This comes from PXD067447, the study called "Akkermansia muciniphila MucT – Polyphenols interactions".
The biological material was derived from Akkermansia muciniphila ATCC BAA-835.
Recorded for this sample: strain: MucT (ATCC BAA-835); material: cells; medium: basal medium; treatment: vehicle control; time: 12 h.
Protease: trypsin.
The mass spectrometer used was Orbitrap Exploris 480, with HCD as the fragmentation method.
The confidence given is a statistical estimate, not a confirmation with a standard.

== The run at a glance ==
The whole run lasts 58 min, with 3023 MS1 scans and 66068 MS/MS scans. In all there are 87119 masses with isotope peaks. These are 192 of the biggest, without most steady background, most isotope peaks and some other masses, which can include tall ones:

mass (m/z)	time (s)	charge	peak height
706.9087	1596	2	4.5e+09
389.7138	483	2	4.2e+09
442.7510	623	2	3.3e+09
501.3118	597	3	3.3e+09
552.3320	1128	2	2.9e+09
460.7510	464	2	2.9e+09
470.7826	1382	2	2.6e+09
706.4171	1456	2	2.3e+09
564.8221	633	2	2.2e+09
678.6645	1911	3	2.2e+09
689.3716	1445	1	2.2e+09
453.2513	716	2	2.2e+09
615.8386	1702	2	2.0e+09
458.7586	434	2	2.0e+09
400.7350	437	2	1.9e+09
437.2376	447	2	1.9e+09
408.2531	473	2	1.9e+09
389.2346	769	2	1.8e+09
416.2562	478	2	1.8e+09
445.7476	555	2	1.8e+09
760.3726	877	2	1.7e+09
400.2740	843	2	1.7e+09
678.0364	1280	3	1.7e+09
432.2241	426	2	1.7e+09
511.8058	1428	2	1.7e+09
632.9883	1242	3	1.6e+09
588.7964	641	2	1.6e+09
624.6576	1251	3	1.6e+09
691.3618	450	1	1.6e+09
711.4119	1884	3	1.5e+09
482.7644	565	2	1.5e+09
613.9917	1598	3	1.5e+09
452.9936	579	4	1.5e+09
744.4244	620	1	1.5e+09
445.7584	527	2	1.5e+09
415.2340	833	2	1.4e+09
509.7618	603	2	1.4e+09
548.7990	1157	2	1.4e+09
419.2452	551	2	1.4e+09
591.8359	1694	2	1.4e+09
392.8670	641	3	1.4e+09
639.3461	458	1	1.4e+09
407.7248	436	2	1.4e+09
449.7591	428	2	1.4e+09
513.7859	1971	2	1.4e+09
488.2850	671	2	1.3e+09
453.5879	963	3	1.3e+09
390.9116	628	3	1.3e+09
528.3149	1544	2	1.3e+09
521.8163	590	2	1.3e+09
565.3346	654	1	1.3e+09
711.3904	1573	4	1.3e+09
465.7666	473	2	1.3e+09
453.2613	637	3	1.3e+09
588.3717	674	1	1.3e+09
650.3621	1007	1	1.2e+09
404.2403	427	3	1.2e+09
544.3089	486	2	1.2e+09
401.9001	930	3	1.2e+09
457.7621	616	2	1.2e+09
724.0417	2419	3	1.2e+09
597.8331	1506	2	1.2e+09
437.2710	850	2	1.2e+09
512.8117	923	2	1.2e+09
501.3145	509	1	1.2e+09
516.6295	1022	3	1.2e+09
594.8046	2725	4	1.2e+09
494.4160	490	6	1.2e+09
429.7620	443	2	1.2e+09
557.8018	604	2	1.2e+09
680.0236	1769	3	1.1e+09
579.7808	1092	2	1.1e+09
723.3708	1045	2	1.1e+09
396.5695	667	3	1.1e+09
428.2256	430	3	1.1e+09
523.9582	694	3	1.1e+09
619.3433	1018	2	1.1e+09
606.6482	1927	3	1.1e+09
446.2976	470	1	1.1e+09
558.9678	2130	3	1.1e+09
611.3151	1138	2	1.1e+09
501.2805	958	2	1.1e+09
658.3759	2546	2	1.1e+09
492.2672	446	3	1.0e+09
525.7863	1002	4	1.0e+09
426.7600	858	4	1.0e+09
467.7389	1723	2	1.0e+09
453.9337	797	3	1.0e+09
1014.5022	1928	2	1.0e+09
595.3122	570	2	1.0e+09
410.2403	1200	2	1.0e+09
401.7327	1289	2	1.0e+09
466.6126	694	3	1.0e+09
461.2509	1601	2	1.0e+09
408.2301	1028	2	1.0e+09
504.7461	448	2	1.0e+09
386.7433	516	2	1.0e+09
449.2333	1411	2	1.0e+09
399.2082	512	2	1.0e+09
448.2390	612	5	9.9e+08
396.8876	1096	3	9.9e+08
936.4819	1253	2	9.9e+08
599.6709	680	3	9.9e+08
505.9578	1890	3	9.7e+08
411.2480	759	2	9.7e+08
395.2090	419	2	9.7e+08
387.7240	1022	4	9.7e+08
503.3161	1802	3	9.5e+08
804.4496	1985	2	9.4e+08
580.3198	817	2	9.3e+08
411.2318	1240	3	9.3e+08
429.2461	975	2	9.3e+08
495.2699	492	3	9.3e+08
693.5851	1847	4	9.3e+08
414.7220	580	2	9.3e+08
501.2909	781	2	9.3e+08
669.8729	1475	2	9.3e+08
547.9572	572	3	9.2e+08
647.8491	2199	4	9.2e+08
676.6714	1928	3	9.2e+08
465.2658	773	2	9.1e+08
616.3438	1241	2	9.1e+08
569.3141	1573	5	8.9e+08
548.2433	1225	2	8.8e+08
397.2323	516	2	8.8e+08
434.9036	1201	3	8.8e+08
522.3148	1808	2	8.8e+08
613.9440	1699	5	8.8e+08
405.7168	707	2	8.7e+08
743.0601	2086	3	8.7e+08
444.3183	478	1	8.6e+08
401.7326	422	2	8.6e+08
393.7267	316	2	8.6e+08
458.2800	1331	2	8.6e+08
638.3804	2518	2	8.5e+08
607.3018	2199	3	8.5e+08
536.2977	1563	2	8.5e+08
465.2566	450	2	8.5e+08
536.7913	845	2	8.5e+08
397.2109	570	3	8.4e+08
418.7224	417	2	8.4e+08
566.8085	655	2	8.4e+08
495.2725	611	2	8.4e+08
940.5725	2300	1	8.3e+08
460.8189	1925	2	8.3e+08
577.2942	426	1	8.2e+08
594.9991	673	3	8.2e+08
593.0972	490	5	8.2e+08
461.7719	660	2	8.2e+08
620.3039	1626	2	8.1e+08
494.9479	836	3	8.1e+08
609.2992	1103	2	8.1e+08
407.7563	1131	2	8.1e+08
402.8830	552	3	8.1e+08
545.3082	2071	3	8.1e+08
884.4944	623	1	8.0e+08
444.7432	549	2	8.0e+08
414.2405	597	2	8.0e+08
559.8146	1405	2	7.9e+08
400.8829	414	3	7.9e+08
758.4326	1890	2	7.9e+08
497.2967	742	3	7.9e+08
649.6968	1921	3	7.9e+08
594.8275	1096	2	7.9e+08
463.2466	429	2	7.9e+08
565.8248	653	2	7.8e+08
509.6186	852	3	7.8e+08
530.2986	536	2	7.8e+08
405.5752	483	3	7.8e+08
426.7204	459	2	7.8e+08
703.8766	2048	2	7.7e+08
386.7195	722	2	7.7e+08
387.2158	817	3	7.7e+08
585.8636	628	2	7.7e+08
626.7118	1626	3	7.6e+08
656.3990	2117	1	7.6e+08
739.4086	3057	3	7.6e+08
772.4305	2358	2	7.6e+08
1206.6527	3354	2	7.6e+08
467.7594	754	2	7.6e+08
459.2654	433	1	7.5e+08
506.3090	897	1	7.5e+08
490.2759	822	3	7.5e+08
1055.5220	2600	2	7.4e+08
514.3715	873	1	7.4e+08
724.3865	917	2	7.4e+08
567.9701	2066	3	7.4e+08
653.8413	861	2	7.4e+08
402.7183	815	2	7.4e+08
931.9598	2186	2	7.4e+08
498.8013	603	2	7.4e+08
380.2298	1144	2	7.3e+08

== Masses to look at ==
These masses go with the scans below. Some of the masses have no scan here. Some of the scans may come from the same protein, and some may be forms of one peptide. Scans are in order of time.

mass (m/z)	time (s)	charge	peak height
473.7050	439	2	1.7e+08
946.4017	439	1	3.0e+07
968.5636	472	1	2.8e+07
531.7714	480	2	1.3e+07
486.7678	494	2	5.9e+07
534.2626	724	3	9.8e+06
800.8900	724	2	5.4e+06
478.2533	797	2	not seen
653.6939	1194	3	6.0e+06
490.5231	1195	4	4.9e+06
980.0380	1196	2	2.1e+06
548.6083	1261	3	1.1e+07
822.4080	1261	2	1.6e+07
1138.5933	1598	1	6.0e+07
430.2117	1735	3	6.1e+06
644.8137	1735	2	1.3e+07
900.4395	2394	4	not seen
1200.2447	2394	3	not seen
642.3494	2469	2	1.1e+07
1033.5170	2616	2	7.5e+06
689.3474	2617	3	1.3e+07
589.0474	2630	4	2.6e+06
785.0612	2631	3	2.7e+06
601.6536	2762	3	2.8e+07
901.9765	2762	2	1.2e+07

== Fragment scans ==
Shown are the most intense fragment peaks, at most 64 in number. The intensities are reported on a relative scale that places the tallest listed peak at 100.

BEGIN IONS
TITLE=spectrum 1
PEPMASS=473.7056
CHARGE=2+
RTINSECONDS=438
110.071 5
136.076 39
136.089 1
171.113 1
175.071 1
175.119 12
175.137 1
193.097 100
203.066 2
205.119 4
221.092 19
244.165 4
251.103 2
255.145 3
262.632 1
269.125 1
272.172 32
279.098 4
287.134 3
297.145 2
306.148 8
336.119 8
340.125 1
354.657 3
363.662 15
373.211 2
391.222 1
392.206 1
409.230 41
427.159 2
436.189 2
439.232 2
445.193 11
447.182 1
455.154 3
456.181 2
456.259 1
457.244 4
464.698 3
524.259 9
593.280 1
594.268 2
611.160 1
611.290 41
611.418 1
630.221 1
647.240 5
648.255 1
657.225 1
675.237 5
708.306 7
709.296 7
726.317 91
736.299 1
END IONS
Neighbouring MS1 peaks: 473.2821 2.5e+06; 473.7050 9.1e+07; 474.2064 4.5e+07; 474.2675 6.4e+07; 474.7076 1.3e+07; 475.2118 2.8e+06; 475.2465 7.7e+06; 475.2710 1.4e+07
Likeliest peptide: GYDSDHPR
Confidence in the match: secure, 99%
Other contenders: -
Source protein: methylmalonyl-CoA mutase (Amuc_1983, B2UNS8)
What each peak is:
175.119,y_1
272.172,y_2
409.230,y_3
524.259,y_4
262.632,y_4++
611.290,y_5
306.148,y_5++
726.317,y_6
363.662,y_6++
445.193,y_7++
221.092,b_2
336.119,b_3
675.237,b_6
255.145,y_2-NH3
391.222,y_3-H2O
392.206,y_3-NH3
593.280,y_5-H2O
594.268,y_5-NH3
297.145,y_5-H2O++
708.306,y_6-H2O
709.296,y_6-NH3
354.657,y_6-H2O++
436.189,y_7-H2O++
657.225,b_6-H2O
193.097,a_2
647.240,a_6
464.698,parent-H2O++
175.071,internal DS-CO
203.066,internal DS
251.103,internal YD-CO
279.098,internal YD
340.125,internal SDH
455.154,internal DSDH
110.071,Imm-H
136.076,Imm-Y

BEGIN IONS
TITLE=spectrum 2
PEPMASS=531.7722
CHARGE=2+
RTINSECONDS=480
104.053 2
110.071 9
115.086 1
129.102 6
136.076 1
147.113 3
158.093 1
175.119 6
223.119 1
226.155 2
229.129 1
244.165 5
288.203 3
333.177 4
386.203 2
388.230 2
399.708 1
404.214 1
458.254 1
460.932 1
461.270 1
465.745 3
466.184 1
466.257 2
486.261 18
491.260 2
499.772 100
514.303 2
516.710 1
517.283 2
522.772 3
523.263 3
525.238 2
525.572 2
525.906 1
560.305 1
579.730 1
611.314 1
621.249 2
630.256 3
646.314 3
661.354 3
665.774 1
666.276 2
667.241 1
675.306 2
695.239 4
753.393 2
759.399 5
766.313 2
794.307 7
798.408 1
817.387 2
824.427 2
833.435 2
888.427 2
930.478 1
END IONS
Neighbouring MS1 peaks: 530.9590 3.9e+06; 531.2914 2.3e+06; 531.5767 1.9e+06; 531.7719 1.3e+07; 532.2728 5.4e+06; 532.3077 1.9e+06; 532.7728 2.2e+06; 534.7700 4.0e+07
Likeliest peptide: M(+15.99)RIEEAAAR
Confidence in the match: probable, 90%
Other contenders: -
Source protein: methylmalonyl-CoA mutase (Amuc_1983, B2UNS8)
What each peak is:
175.119,y_1
388.230,y_4
646.314,y_6
759.399,y_7
458.254,y_8++
817.387,b_7
888.427,b_8
158.093,y_1-NH3
229.129,y_2-NH3
611.314,b_5-CH4SO
753.393,b_7-CH4SO
824.427,b_8-CH4SO
499.772,parent-CH4SO++
522.772,parent-H2O++
523.263,parent-NH3++
104.053,Imm-M

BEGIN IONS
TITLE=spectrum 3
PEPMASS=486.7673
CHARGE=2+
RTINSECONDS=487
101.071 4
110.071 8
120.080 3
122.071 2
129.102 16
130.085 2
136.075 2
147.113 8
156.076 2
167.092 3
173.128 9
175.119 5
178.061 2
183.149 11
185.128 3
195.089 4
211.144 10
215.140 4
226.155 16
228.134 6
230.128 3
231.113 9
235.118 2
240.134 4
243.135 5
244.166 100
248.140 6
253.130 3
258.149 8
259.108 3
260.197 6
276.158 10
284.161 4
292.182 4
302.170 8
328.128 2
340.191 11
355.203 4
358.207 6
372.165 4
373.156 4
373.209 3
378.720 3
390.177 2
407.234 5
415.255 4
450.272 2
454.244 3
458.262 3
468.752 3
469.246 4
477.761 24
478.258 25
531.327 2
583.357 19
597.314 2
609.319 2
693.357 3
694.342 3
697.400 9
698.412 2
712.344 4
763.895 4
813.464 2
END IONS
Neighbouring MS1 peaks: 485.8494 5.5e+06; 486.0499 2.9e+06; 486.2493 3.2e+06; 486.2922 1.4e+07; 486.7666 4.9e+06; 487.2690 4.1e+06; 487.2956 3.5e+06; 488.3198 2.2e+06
Likeliest peptide: QFNPKNPK
Confidence in the match: secure, 99%
Other contenders: -
Source protein: methylmalonyl-CoA mutase (Amuc_1983, B2UNS8)
What each peak is:
147.113,y_1
244.166,y_2
358.207,y_3
583.357,y_5
292.182,y_5++
697.400,y_6
390.177,b_3
129.102,y_1-H2O
130.085,y_1-NH3
226.155,y_2-H2O
259.108,b_2-NH3
372.165,b_3-H2O
597.314,b_5-H2O
712.344,b_6-NH3
101.071,a_1
248.140,a_2
477.761,parent-H2O++
478.258,parent-NH3++
454.244,internal NPKN
120.080,Imm-F

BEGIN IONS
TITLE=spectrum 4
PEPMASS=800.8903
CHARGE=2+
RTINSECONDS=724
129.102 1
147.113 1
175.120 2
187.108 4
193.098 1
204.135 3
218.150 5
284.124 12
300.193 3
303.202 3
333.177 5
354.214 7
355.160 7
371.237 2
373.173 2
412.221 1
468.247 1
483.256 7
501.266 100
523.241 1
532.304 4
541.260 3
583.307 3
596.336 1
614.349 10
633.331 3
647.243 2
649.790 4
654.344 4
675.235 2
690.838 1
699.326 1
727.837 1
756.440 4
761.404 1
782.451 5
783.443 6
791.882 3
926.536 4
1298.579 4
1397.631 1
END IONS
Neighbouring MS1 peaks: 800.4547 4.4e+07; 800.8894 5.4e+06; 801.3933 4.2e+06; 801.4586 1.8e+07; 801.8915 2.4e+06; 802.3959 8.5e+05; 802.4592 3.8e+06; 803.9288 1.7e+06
Against scan 1, the neutral mass is about 654.37 Da heavier. The peaks in common include scan 1's b_6. Shifted by that mass, divided by the ion's charge: that scan's y_2 to 926.536 (y_9 here), y_5++ to 633.331 (y_12++ here), y_6++ to 690.838 (y_13++ here).
Likeliest peptide: GYDSDHPRVVGDVGK
Confidence in the match: secure, 99%
Other contenders: -
Source protein: methylmalonyl-CoA mutase (Amuc_1983, B2UNS8)
What each peak is:
147.113,y_1
204.135,y_2
303.202,y_3
926.536,y_9
532.304,y_10++
633.331,y_12++
690.838,y_13++
675.235,b_6
1298.579,b_12
649.790,b_12++
1397.631,b_13
699.326,b_13++
727.837,b_14++
129.102,y_1-H2O
187.108,y_2-NH3
193.098,a_2
647.243,a_6
791.882,parent-H2O++

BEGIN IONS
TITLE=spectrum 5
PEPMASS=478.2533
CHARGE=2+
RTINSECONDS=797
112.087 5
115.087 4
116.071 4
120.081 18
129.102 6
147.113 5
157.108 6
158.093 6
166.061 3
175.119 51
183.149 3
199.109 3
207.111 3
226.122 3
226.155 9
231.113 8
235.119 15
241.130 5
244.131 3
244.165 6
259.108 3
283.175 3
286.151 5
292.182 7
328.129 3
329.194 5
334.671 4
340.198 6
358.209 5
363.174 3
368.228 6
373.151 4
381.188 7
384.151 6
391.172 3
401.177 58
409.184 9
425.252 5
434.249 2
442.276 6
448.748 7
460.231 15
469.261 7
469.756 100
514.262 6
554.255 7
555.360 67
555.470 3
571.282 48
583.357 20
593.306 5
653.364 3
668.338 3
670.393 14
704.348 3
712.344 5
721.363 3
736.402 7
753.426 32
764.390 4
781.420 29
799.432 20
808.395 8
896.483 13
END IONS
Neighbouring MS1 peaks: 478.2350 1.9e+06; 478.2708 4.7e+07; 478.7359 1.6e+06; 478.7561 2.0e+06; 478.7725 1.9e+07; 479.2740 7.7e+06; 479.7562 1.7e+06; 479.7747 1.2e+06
Compared with scan 3, this peptide measures about 17.03 Da lighter. The peaks in common include scan 3's y_1, y_2, y_3, y_5 and y_5++. Moved by the same mass: that scan's b_3 to 373.151.
Likeliest peptide: (-17.03)-QFNPKNPK
Confidence in the match: probable, 90%
Other contenders: -
Source protein: methylmalonyl-CoA mutase (Amuc_1983, B2UNS8)
What each peak is:
147.113,y_1
244.165,y_2
358.209,y_3
583.357,y_5
292.182,y_5++
259.108,b_2
373.151,b_3
712.344,b_6
129.102,y_1-H2O
226.155,y_2-H2O
340.198,y_3-H2O
231.113,a_2
120.081,Imm-F
Another precursor seems to contribute: REDLGPIR [z=2] - y_1 175.119, b_2 286.151, b_3 401.177, y_4 442.276, b_4 514.262, y_5 555.360, b_5 571.282, b_6 668.338, y_6 670.393, b_7 781.420, y_7 799.432

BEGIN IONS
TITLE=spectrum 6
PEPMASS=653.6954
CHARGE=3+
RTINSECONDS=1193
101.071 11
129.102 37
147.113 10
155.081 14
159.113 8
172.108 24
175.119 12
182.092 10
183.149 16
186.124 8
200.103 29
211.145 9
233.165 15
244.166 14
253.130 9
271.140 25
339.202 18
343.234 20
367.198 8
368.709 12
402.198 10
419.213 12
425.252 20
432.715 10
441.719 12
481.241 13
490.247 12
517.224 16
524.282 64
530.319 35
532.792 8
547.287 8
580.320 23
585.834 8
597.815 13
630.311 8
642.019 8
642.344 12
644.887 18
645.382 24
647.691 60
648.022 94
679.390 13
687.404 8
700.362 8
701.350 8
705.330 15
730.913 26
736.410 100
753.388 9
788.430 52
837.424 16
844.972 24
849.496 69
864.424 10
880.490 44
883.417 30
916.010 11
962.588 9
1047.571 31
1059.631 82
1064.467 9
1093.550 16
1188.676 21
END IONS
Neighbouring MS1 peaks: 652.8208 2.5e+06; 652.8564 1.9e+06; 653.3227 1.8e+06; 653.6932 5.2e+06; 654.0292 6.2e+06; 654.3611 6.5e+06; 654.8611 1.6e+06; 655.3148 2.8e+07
Likeliest peptide: QAAIDSGKEPIIGVNKYR
Confidence in the match: secure, 99%
Other contenders: -
Source protein: methylmalonyl-CoA mutase (Amuc_1983, B2UNS8)
What each peak is:
175.119,y_1
580.320,y_4
679.390,y_5
736.410,y_6
368.709,y_6++
849.496,y_7
425.252,y_7++
962.588,y_8
1059.631,y_9
530.319,y_9++
1188.676,y_10
687.404,y_12++
730.913,y_13++
788.430,y_14++
844.972,y_15++
880.490,y_16++
916.010,y_17++
200.103,b_2
271.140,b_3
585.834,y_10-H2O++
182.092,b_2-H2O
253.130,b_3-H2O
367.198,b_4-NH3
481.241,b_5-H2O
753.388,b_8-H2O
883.417,b_9-NH3
441.719,b_9-H2O++
490.247,b_10-H2O++
1093.550,b_11-NH3
101.071,a_1
172.108,a_2
647.691,parent-H2O+++
648.022,parent-NH3+++
183.149,internal PI-CO
186.124,internal GK
211.145,internal PI
402.198,internal SGKE

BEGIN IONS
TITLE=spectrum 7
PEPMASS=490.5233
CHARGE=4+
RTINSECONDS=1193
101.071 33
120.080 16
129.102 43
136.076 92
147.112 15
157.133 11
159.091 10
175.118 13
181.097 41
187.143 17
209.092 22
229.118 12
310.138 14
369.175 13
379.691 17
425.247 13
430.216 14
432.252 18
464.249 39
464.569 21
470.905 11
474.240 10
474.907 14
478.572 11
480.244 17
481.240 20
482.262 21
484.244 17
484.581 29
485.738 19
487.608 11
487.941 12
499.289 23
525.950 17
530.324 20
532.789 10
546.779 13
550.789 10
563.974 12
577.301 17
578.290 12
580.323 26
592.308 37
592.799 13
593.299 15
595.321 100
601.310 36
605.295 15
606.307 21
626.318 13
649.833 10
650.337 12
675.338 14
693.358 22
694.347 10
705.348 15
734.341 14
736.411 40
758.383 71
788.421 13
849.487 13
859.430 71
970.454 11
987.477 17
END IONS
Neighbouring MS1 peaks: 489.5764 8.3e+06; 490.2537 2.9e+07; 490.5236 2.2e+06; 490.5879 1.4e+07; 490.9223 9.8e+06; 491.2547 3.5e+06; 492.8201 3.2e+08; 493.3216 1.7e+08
The same neutral mass as scan 6, at another charge and at about the same time. Recurring here: scan 6's y_1, y_6, y_7, y_7++ and y_14++.
Likeliest peptide: QAAIDSGKEPIIGVNKYR
Confidence in the match: probable, 90%
Other contenders: -
Source protein: methylmalonyl-CoA mutase (Amuc_1983, B2UNS8)
What each peak is:
175.118,y_1
736.411,y_6
849.487,y_7
425.247,y_7++
487.608,y_13+++
788.421,y_14++
525.950,y_14+++
481.240,b_5-H2O
546.779,b_11-H2O++
101.071,a_1
136.076,Imm-Y
487.941,y_13+++ iso1

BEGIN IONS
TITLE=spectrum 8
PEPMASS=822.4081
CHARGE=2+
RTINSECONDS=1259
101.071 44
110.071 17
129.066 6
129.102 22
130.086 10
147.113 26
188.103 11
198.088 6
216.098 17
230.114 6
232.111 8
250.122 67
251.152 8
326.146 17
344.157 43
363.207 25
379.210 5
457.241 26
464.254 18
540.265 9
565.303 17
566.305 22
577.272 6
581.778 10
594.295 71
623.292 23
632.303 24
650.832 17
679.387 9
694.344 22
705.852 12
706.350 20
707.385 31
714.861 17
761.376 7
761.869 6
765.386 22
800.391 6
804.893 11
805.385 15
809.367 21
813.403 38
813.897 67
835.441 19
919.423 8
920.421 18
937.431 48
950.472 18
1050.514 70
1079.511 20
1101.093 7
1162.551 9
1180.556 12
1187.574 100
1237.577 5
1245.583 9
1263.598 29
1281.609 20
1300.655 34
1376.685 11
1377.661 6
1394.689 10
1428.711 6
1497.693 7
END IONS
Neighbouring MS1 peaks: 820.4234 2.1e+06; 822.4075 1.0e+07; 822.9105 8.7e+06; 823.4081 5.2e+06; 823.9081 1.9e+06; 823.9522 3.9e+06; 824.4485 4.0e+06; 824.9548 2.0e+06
Likeliest peptide: NTQLHLQDETTICK
Confidence in the match: secure, 99%
Other contenders: -
Source protein: methylmalonyl-CoA mutase (Amuc_1983, B2UNS8)
What each peak is:
147.113,y_1
250.122,y_2
363.207,y_3
464.254,y_4
565.303,y_5
694.344,y_6
809.367,y_7
937.431,y_8
1050.514,y_9
1187.574,y_10
1300.655,y_11
650.832,y_11++
1428.711,y_12
714.861,y_12++
765.386,y_13++
216.098,b_2
344.157,b_3
457.241,b_4
594.295,b_5
707.385,b_6
835.441,b_7
950.472,b_8
1079.511,b_9
540.265,b_9++
1180.556,b_10
1281.609,b_11
1394.689,b_12
1497.693,b_13
129.102,y_1-H2O
130.086,y_1-NH3
232.111,y_2-H2O
919.423,y_8-H2O
705.852,y_12-H2O++
706.350,y_12-NH3++
198.088,b_2-H2O
326.146,b_3-H2O
577.272,b_5-NH3
1162.551,b_10-H2O
581.778,b_10-H2O++
1263.598,b_11-H2O
632.303,b_11-H2O++
1376.685,b_12-H2O
1377.661,b_12-NH3
188.103,a_2
566.305,a_5
679.387,a_6
813.403,parent-H2O++
813.897,parent-NH3++
230.114,internal TQ
251.152,internal LH
379.210,internal QLH
101.071,Imm-Q
110.071,Imm-H

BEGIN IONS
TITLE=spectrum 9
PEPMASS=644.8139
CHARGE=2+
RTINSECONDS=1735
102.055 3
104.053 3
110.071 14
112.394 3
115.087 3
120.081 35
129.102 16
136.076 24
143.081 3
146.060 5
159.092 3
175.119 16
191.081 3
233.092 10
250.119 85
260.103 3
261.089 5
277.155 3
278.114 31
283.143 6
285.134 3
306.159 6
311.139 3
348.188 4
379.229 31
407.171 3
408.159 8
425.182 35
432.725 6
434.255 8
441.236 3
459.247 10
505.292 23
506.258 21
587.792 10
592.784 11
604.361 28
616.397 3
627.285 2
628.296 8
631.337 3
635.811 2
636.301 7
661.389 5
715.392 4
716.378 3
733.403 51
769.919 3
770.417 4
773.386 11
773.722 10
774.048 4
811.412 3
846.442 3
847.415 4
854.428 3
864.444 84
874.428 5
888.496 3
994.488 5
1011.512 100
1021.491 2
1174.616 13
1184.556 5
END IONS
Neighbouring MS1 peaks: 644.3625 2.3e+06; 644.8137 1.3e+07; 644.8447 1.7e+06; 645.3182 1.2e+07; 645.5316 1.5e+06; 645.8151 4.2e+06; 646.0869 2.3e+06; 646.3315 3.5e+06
Likeliest peptide: NYFMEVAKMR
Confidence in the match: secure, 99%
Other contenders: -
Source protein: methylmalonyl-CoA mutase (Amuc_1983, B2UNS8)
What each peak is:
175.119,y_1
306.159,y_2
434.255,y_3
505.292,y_4
604.361,y_5
733.403,y_6
864.444,y_7
432.725,y_7++
1011.512,y_8
506.258,y_8++
587.792,y_9++
278.114,b_2
425.182,b_3
715.392,y_6-H2O
716.378,y_6-NH3
847.415,y_7-NH3
994.488,y_8-NH3
260.103,b_2-H2O
261.089,b_2-NH3
407.171,b_3-H2O
408.159,b_3-NH3
250.119,a_2
635.811,parent-H2O++
636.301,parent-NH3++
283.143,internal YF-CO
311.139,internal YF
102.055,Imm-E
104.053,Imm-M
120.081,Imm-F
136.076,Imm-Y

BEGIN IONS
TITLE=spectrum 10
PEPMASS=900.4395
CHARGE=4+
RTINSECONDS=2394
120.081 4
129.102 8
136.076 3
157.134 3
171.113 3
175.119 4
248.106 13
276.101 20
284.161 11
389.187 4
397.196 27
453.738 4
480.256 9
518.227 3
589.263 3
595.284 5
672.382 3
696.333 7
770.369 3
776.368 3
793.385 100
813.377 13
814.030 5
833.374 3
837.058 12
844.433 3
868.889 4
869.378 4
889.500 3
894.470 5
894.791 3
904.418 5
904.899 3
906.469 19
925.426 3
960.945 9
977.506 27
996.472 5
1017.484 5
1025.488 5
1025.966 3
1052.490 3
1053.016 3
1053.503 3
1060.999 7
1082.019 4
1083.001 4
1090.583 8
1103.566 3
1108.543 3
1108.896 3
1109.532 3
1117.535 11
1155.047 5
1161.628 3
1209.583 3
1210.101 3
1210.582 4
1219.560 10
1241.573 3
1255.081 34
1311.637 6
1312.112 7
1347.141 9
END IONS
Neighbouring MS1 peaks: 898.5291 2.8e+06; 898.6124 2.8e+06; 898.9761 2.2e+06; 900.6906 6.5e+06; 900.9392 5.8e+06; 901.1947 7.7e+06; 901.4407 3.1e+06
Likeliest peptide: TC(+71.04)IEALAAACGHTQSLHTNSLDEAIALPTDFSAR
Confidence in the match: uncertain, 40%
Other contenders: -
Source protein: methylmalonyl-CoA mutase (Amuc_1983, B2UNS8), if the peptide is right
What each peak is:
175.119,y_1
480.256,y_4
595.284,y_5
696.333,y_6
793.385,y_7
397.196,y_7++
906.469,y_8
453.738,y_8++
977.506,y_9
1090.583,y_10
1161.628,y_11
1108.543,y_32+++
276.101,b_2
389.187,b_3
518.227,b_4
589.263,b_5
844.433,b_8
1155.047,b_22++
770.369,b_22+++
1219.560,b_23++
813.377,b_23+++
1255.081,b_24++
837.058,b_24+++
1347.141,b_26++
248.106,a_2
120.081,Imm-F

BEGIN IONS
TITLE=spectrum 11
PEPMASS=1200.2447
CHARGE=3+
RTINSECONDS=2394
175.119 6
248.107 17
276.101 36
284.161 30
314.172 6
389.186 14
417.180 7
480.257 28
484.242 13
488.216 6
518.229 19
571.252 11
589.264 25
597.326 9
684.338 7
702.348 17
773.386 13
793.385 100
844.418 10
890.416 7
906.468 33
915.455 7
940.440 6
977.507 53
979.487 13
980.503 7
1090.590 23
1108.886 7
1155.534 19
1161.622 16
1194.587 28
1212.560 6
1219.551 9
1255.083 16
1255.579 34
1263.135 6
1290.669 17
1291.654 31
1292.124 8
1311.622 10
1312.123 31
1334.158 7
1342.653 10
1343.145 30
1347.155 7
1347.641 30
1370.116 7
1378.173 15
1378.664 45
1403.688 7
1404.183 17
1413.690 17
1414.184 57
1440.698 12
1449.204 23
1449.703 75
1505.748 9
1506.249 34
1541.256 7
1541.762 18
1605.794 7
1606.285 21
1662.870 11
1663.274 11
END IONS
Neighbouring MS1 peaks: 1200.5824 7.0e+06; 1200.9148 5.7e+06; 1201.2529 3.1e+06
Likeliest peptide: TC(+71.04)IEALAAACGHTQSLHTNSLDEAIALPTDFSAR
Confidence in the match: favoured, 75%
Other contenders: -
Source protein: methylmalonyl-CoA mutase (Amuc_1983, B2UNS8), if the peptide is right
What each peak is:
175.119,y_1
480.257,y_4
793.385,y_7
906.468,y_8
977.507,y_9
1090.590,y_10
1161.622,y_11
1290.669,y_12
1605.794,y_15
979.487,y_18++
1342.653,y_25++
1378.173,y_26++
1413.690,y_27++
1449.204,y_28++
1505.748,y_29++
1541.256,y_30++
276.101,b_2
389.186,b_3
518.229,b_4
589.264,b_5
702.348,b_6
773.386,b_7
844.418,b_8
915.455,b_9
1212.560,b_12
940.440,b_18++
1219.551,b_23++
1255.083,b_24++
1311.622,b_25++
1347.155,b_26++
1403.688,b_27++
1440.698,y_28-NH3++
571.252,b_5-H2O
684.338,b_6-H2O
248.107,a_2
1194.587,parent-NH3+++
314.172,internal IEA
417.180,internal C(+71.04)IE
488.216,internal C(+71.04)IEA
1255.579,b_24++ iso1
1312.123,b_25++ iso1
1343.145,y_25++ iso1
1378.664,y_26++ iso1
1404.183,b_27++ iso1
1449.703,y_28++ iso1
1541.762,y_30++ iso1

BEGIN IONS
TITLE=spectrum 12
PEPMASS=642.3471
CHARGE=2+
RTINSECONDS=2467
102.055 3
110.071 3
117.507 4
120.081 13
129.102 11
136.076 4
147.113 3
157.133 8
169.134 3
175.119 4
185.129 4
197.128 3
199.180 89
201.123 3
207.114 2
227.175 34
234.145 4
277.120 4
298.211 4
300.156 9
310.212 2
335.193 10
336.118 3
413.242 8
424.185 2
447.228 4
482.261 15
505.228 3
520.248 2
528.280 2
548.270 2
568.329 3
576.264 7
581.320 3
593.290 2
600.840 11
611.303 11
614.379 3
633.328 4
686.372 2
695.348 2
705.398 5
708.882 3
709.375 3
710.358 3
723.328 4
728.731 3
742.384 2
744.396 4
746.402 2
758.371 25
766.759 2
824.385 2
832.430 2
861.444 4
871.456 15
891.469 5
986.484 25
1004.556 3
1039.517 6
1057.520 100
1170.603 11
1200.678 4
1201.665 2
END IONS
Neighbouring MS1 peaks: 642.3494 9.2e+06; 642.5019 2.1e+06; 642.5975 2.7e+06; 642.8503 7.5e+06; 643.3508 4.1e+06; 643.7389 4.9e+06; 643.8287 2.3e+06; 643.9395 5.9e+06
Likeliest peptide: IIADIFEFTSK
Confidence in the match: secure, 99%
Other contenders: -
Source protein: methylmalonyl-CoA mutase (Amuc_1983, B2UNS8)
What each peak is:
147.113,y_1
234.145,y_2
335.193,y_3
482.261,y_4
611.303,y_5
758.371,y_6
871.456,y_7
986.484,y_8
1057.520,y_9
1170.603,y_10
227.175,b_2
298.211,b_3
413.242,b_4
129.102,y_1-H2O
593.290,y_5-H2O
1039.517,y_9-H2O
199.180,a_2
277.120,internal FE
300.156,internal IAD
424.185,internal FEF
505.228,internal DIFE
102.055,Imm-E
120.081,Imm-F
Another precursor seems to contribute: ALGDYLIVSFASEPVLWHHKQR [z=4] - y_1 175.119, b_2 185.129, y_4 568.329, b_6 633.328, y_6 891.469, y_7 1004.556, y_9 1200.678

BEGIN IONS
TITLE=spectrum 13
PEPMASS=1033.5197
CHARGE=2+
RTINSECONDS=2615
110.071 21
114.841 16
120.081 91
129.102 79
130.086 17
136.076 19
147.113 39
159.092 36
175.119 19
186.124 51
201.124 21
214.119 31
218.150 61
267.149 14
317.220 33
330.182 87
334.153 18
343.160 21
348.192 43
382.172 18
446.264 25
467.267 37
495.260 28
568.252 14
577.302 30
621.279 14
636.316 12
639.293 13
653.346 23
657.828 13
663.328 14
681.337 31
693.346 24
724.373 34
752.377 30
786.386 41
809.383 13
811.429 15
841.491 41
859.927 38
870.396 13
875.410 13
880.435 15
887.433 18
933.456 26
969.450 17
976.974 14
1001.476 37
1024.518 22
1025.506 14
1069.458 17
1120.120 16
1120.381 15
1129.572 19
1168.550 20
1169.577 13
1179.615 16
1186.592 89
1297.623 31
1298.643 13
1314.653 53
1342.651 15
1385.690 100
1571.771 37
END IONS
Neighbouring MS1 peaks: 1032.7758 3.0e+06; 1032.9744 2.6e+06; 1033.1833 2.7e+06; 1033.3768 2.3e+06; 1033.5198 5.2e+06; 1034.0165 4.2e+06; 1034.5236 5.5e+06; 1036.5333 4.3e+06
Likeliest peptide: LSFFWAQGKNYFMEVAK
Confidence in the match: secure, 99%
Other contenders: -
Source protein: methylmalonyl-CoA mutase (Amuc_1983, B2UNS8)
What each peak is:
147.113,y_1
218.150,y_2
317.220,y_3
446.264,y_4
577.302,y_5
724.373,y_6
887.433,y_7
1001.476,y_8
1129.572,y_9
1186.592,y_10
1314.653,y_11
657.828,y_11++
1385.690,y_12
693.346,y_12++
1571.771,y_13
786.386,y_13++
859.927,y_14++
933.456,y_15++
976.974,y_16++
201.124,b_2
348.192,b_3
495.260,b_4
681.337,b_5
752.377,b_6
880.435,b_7
1342.651,b_11
875.410,b_14++
129.102,y_1-H2O
130.086,y_1-NH3
1169.577,y_10-NH3
1297.623,y_11-NH3
330.182,b_3-H2O
663.328,b_5-H2O
467.267,a_4
653.346,a_5
1024.518,parent-H2O++
186.124,internal GK
334.153,internal FW
568.252,internal SFFW
120.081,Imm-F
136.076,Imm-Y
159.092,Imm-W

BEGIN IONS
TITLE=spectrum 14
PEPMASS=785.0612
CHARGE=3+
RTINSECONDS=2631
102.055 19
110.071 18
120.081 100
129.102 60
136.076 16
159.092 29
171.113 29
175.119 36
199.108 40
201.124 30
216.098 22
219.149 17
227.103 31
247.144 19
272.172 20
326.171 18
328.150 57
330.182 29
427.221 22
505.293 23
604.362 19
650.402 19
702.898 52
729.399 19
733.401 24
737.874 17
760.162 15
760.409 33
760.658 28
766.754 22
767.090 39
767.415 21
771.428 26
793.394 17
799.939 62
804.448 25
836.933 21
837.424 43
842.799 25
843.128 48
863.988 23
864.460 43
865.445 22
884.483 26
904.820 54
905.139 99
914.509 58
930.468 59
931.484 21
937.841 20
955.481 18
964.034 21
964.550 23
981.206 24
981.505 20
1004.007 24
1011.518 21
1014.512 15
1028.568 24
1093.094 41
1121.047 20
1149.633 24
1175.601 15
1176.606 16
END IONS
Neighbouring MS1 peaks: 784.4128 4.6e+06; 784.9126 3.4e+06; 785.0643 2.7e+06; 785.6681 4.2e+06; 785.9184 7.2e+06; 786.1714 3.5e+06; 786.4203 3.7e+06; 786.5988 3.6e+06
Against scan 13, this peptide measures about 287.14 Da heavier. Recurring here: scan 13's b_2. Shifted by that mass, divided by the ion's charge: scan 13's y_2 to 505.293 (y_4 here), y_3 to 604.362 (y_5 here), y_4 to 733.401 (y_6 here), y_6 to 1011.518 (y_8 here), y_12++ to 836.933 (y_14++ here).
Likeliest peptide: LSFFWAQGKNYFMEVAKMR
Confidence in the match: probable, 90%
Other contenders: -
Source protein: methylmalonyl-CoA mutase (Amuc_1983, B2UNS8)
What each peak is:
175.119,y_1
505.293,y_4
604.362,y_5
733.401,y_6
864.460,y_7
1011.518,y_8
836.933,y_14++
201.124,b_2
330.182,b_3-H2O
102.055,Imm-E
120.081,Imm-F
136.076,Imm-Y
159.092,Imm-W

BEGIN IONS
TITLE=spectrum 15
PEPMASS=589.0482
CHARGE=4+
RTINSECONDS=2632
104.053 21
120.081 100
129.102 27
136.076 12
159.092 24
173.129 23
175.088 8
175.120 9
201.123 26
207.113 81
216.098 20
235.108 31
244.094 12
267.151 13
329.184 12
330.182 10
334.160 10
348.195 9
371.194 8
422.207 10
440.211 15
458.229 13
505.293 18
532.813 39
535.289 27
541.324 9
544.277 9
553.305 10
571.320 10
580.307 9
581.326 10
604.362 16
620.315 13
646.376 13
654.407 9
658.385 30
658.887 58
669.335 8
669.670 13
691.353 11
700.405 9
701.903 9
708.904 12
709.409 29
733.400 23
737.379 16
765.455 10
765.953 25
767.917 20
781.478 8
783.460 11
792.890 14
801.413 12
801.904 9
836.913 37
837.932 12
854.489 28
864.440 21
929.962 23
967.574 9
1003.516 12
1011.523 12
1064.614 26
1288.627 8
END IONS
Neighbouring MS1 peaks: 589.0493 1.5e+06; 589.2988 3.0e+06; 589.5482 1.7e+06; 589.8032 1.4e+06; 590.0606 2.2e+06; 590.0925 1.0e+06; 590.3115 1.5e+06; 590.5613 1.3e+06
Same neutral mass as scan 14, in a different charge state and at about the same time. Shared peaks include scan 14's b_2, y_1, y_4, y_5, y_6, y_7 and y_8.
Likeliest peptide: LSFFWAQGKNYFMEVAKMR
Confidence in the match: secure, 99%
Other contenders: -
Source protein: methylmalonyl-CoA mutase (Amuc_1983, B2UNS8)
What each peak is:
175.120,y_1
505.293,y_4
604.362,y_5
733.400,y_6
864.440,y_7
1011.523,y_8
1288.627,y_10
737.379,y_12++
801.413,y_13++
836.913,y_14++
929.962,y_15++
620.315,y_15+++
669.335,y_16+++
201.123,b_2
348.195,b_3
792.890,y_13-NH3++
330.182,b_3-H2O
173.129,a_2
104.053,Imm-M
120.081,Imm-F
136.076,Imm-Y
159.092,Imm-W
669.670,y_16+++ iso1
Another precursor seems to contribute: SQLSQFMDQINPLAELTHKR [z=4] - b_2 216.098, b_3 329.184, y_4 541.324, b_5 544.277, y_5 654.407, y_7 854.489, y_8 967.574

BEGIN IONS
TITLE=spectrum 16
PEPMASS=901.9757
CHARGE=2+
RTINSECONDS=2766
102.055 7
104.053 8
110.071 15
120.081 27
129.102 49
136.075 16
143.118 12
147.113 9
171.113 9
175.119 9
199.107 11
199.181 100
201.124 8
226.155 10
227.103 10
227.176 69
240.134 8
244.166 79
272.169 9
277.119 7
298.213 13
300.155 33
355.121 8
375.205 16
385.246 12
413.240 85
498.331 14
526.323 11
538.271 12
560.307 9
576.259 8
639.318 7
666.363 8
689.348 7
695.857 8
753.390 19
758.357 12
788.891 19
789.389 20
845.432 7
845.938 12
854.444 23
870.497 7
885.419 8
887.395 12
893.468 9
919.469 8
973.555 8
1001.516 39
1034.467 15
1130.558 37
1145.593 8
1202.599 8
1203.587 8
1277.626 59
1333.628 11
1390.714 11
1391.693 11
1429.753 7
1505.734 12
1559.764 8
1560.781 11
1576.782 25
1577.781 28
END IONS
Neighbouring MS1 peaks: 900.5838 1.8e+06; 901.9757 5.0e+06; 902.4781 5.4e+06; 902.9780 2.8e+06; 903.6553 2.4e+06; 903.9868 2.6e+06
Compared with scan 12, the neutral mass is about 519.26 Da heavier. Shared peaks include that scan's b_2, b_3, b_4 and y_1. Shifted by that mass: scan 12's y_2 to 753.390 (y_6 here), y_3 to 854.444 (y_7 here), y_4 to 1001.516 (y_8 here), y_5 to 1130.558 (y_9 here), y_6 to 1277.626 (y_10 here).
Likeliest peptide: IIADIFEFTSKYMPK
Confidence in the match: secure, 99%
Other contenders: -
Source protein: methylmalonyl-CoA mutase (Amuc_1983, B2UNS8)
What each peak is:
147.113,y_1
244.166,y_2
375.205,y_3
538.271,y_4
666.363,y_5
753.390,y_6
854.444,y_7
1001.516,y_8
1130.558,y_9
1277.626,y_10
639.318,y_10++
1390.714,y_11
695.857,y_11++
1505.734,y_12
1576.782,y_13
788.891,y_13++
845.432,y_14++
227.176,b_2
298.213,b_3
413.240,b_4
526.323,b_5
129.102,y_1-H2O
226.155,y_2-H2O
199.181,a_2
385.246,a_4
498.331,a_5
893.468,parent-NH3++
277.119,internal FE
300.155,internal IAD
102.055,Imm-E
104.053,Imm-M
120.081,Imm-F
136.075,Imm-Y
789.389,y_13++ iso1
845.938,y_14++ iso1
1577.781,y_13 iso1

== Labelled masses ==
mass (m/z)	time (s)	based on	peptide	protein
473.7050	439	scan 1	GYDSDHPR	methylmalonyl-CoA mutase (B2UNS8)
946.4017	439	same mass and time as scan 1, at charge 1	GYDSDHPR	methylmalonyl-CoA mutase (B2UNS8)
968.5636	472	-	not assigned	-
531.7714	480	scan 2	M(+15.99)RIEEAAAR	methylmalonyl-CoA mutase (B2UNS8)
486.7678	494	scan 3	QFNPKNPK	methylmalonyl-CoA mutase (B2UNS8)
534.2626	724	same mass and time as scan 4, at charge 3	GYDSDHPRVVGDVGK	methylmalonyl-CoA mutase (B2UNS8)
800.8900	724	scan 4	GYDSDHPRVVGDVGK	methylmalonyl-CoA mutase (B2UNS8)
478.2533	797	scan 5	(-17.03)-QFNPKNPK	methylmalonyl-CoA mutase (B2UNS8)
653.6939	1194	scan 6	QAAIDSGKEPIIGVNKYR	methylmalonyl-CoA mutase (B2UNS8)
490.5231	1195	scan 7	QAAIDSGKEPIIGVNKYR	methylmalonyl-CoA mutase (B2UNS8)
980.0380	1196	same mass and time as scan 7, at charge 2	QAAIDSGKEPIIGVNKYR	methylmalonyl-CoA mutase (B2UNS8)
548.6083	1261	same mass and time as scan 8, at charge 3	NTQLHLQDETTICK	methylmalonyl-CoA mutase (B2UNS8)
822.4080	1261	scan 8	NTQLHLQDETTICK	methylmalonyl-CoA mutase (B2UNS8)
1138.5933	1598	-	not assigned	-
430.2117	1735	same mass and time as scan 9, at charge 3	NYFMEVAKMR	methylmalonyl-CoA mutase (B2UNS8)
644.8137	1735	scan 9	NYFMEVAKMR	methylmalonyl-CoA mutase (B2UNS8)
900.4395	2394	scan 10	TC(+71.04)IEALAAACGHTQSLHTNSLDEAIALPTDFSAR (only a guess)	methylmalonyl-CoA mutase (B2UNS8), if the peptide is right
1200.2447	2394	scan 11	TC(+71.04)IEALAAACGHTQSLHTNSLDEAIALPTDFSAR (uncertain)	methylmalonyl-CoA mutase (B2UNS8), if the peptide is right
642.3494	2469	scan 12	IIADIFEFTSK	methylmalonyl-CoA mutase (B2UNS8)
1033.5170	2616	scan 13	LSFFWAQGKNYFMEVAK	methylmalonyl-CoA mutase (B2UNS8)
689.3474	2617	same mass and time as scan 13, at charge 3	LSFFWAQGKNYFMEVAK	methylmalonyl-CoA mutase (B2UNS8)
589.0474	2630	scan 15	LSFFWAQGKNYFMEVAKMR	methylmalonyl-CoA mutase (B2UNS8)
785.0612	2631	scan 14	LSFFWAQGKNYFMEVAKMR	methylmalonyl-CoA mutase (B2UNS8)
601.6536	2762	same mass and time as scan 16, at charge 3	IIADIFEFTSKYMPK	methylmalonyl-CoA mutase (B2UNS8)
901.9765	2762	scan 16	IIADIFEFTSKYMPK	methylmalonyl-CoA mutase (B2UNS8)

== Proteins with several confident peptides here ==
- Scans 1, 2, 3, 4, 5, 6, 7, 8, 9, 12, 13, 14, 15 and 16: 11 peptides of methylmalonyl-CoA mutase (Amuc_1983, B2UNS8). These scans cover residues 115-129, 211-225, 275-293, 305-312, 376-389, 435-443 and 445-462 of its 714 residues. Scans 10 and 11 may belong here too.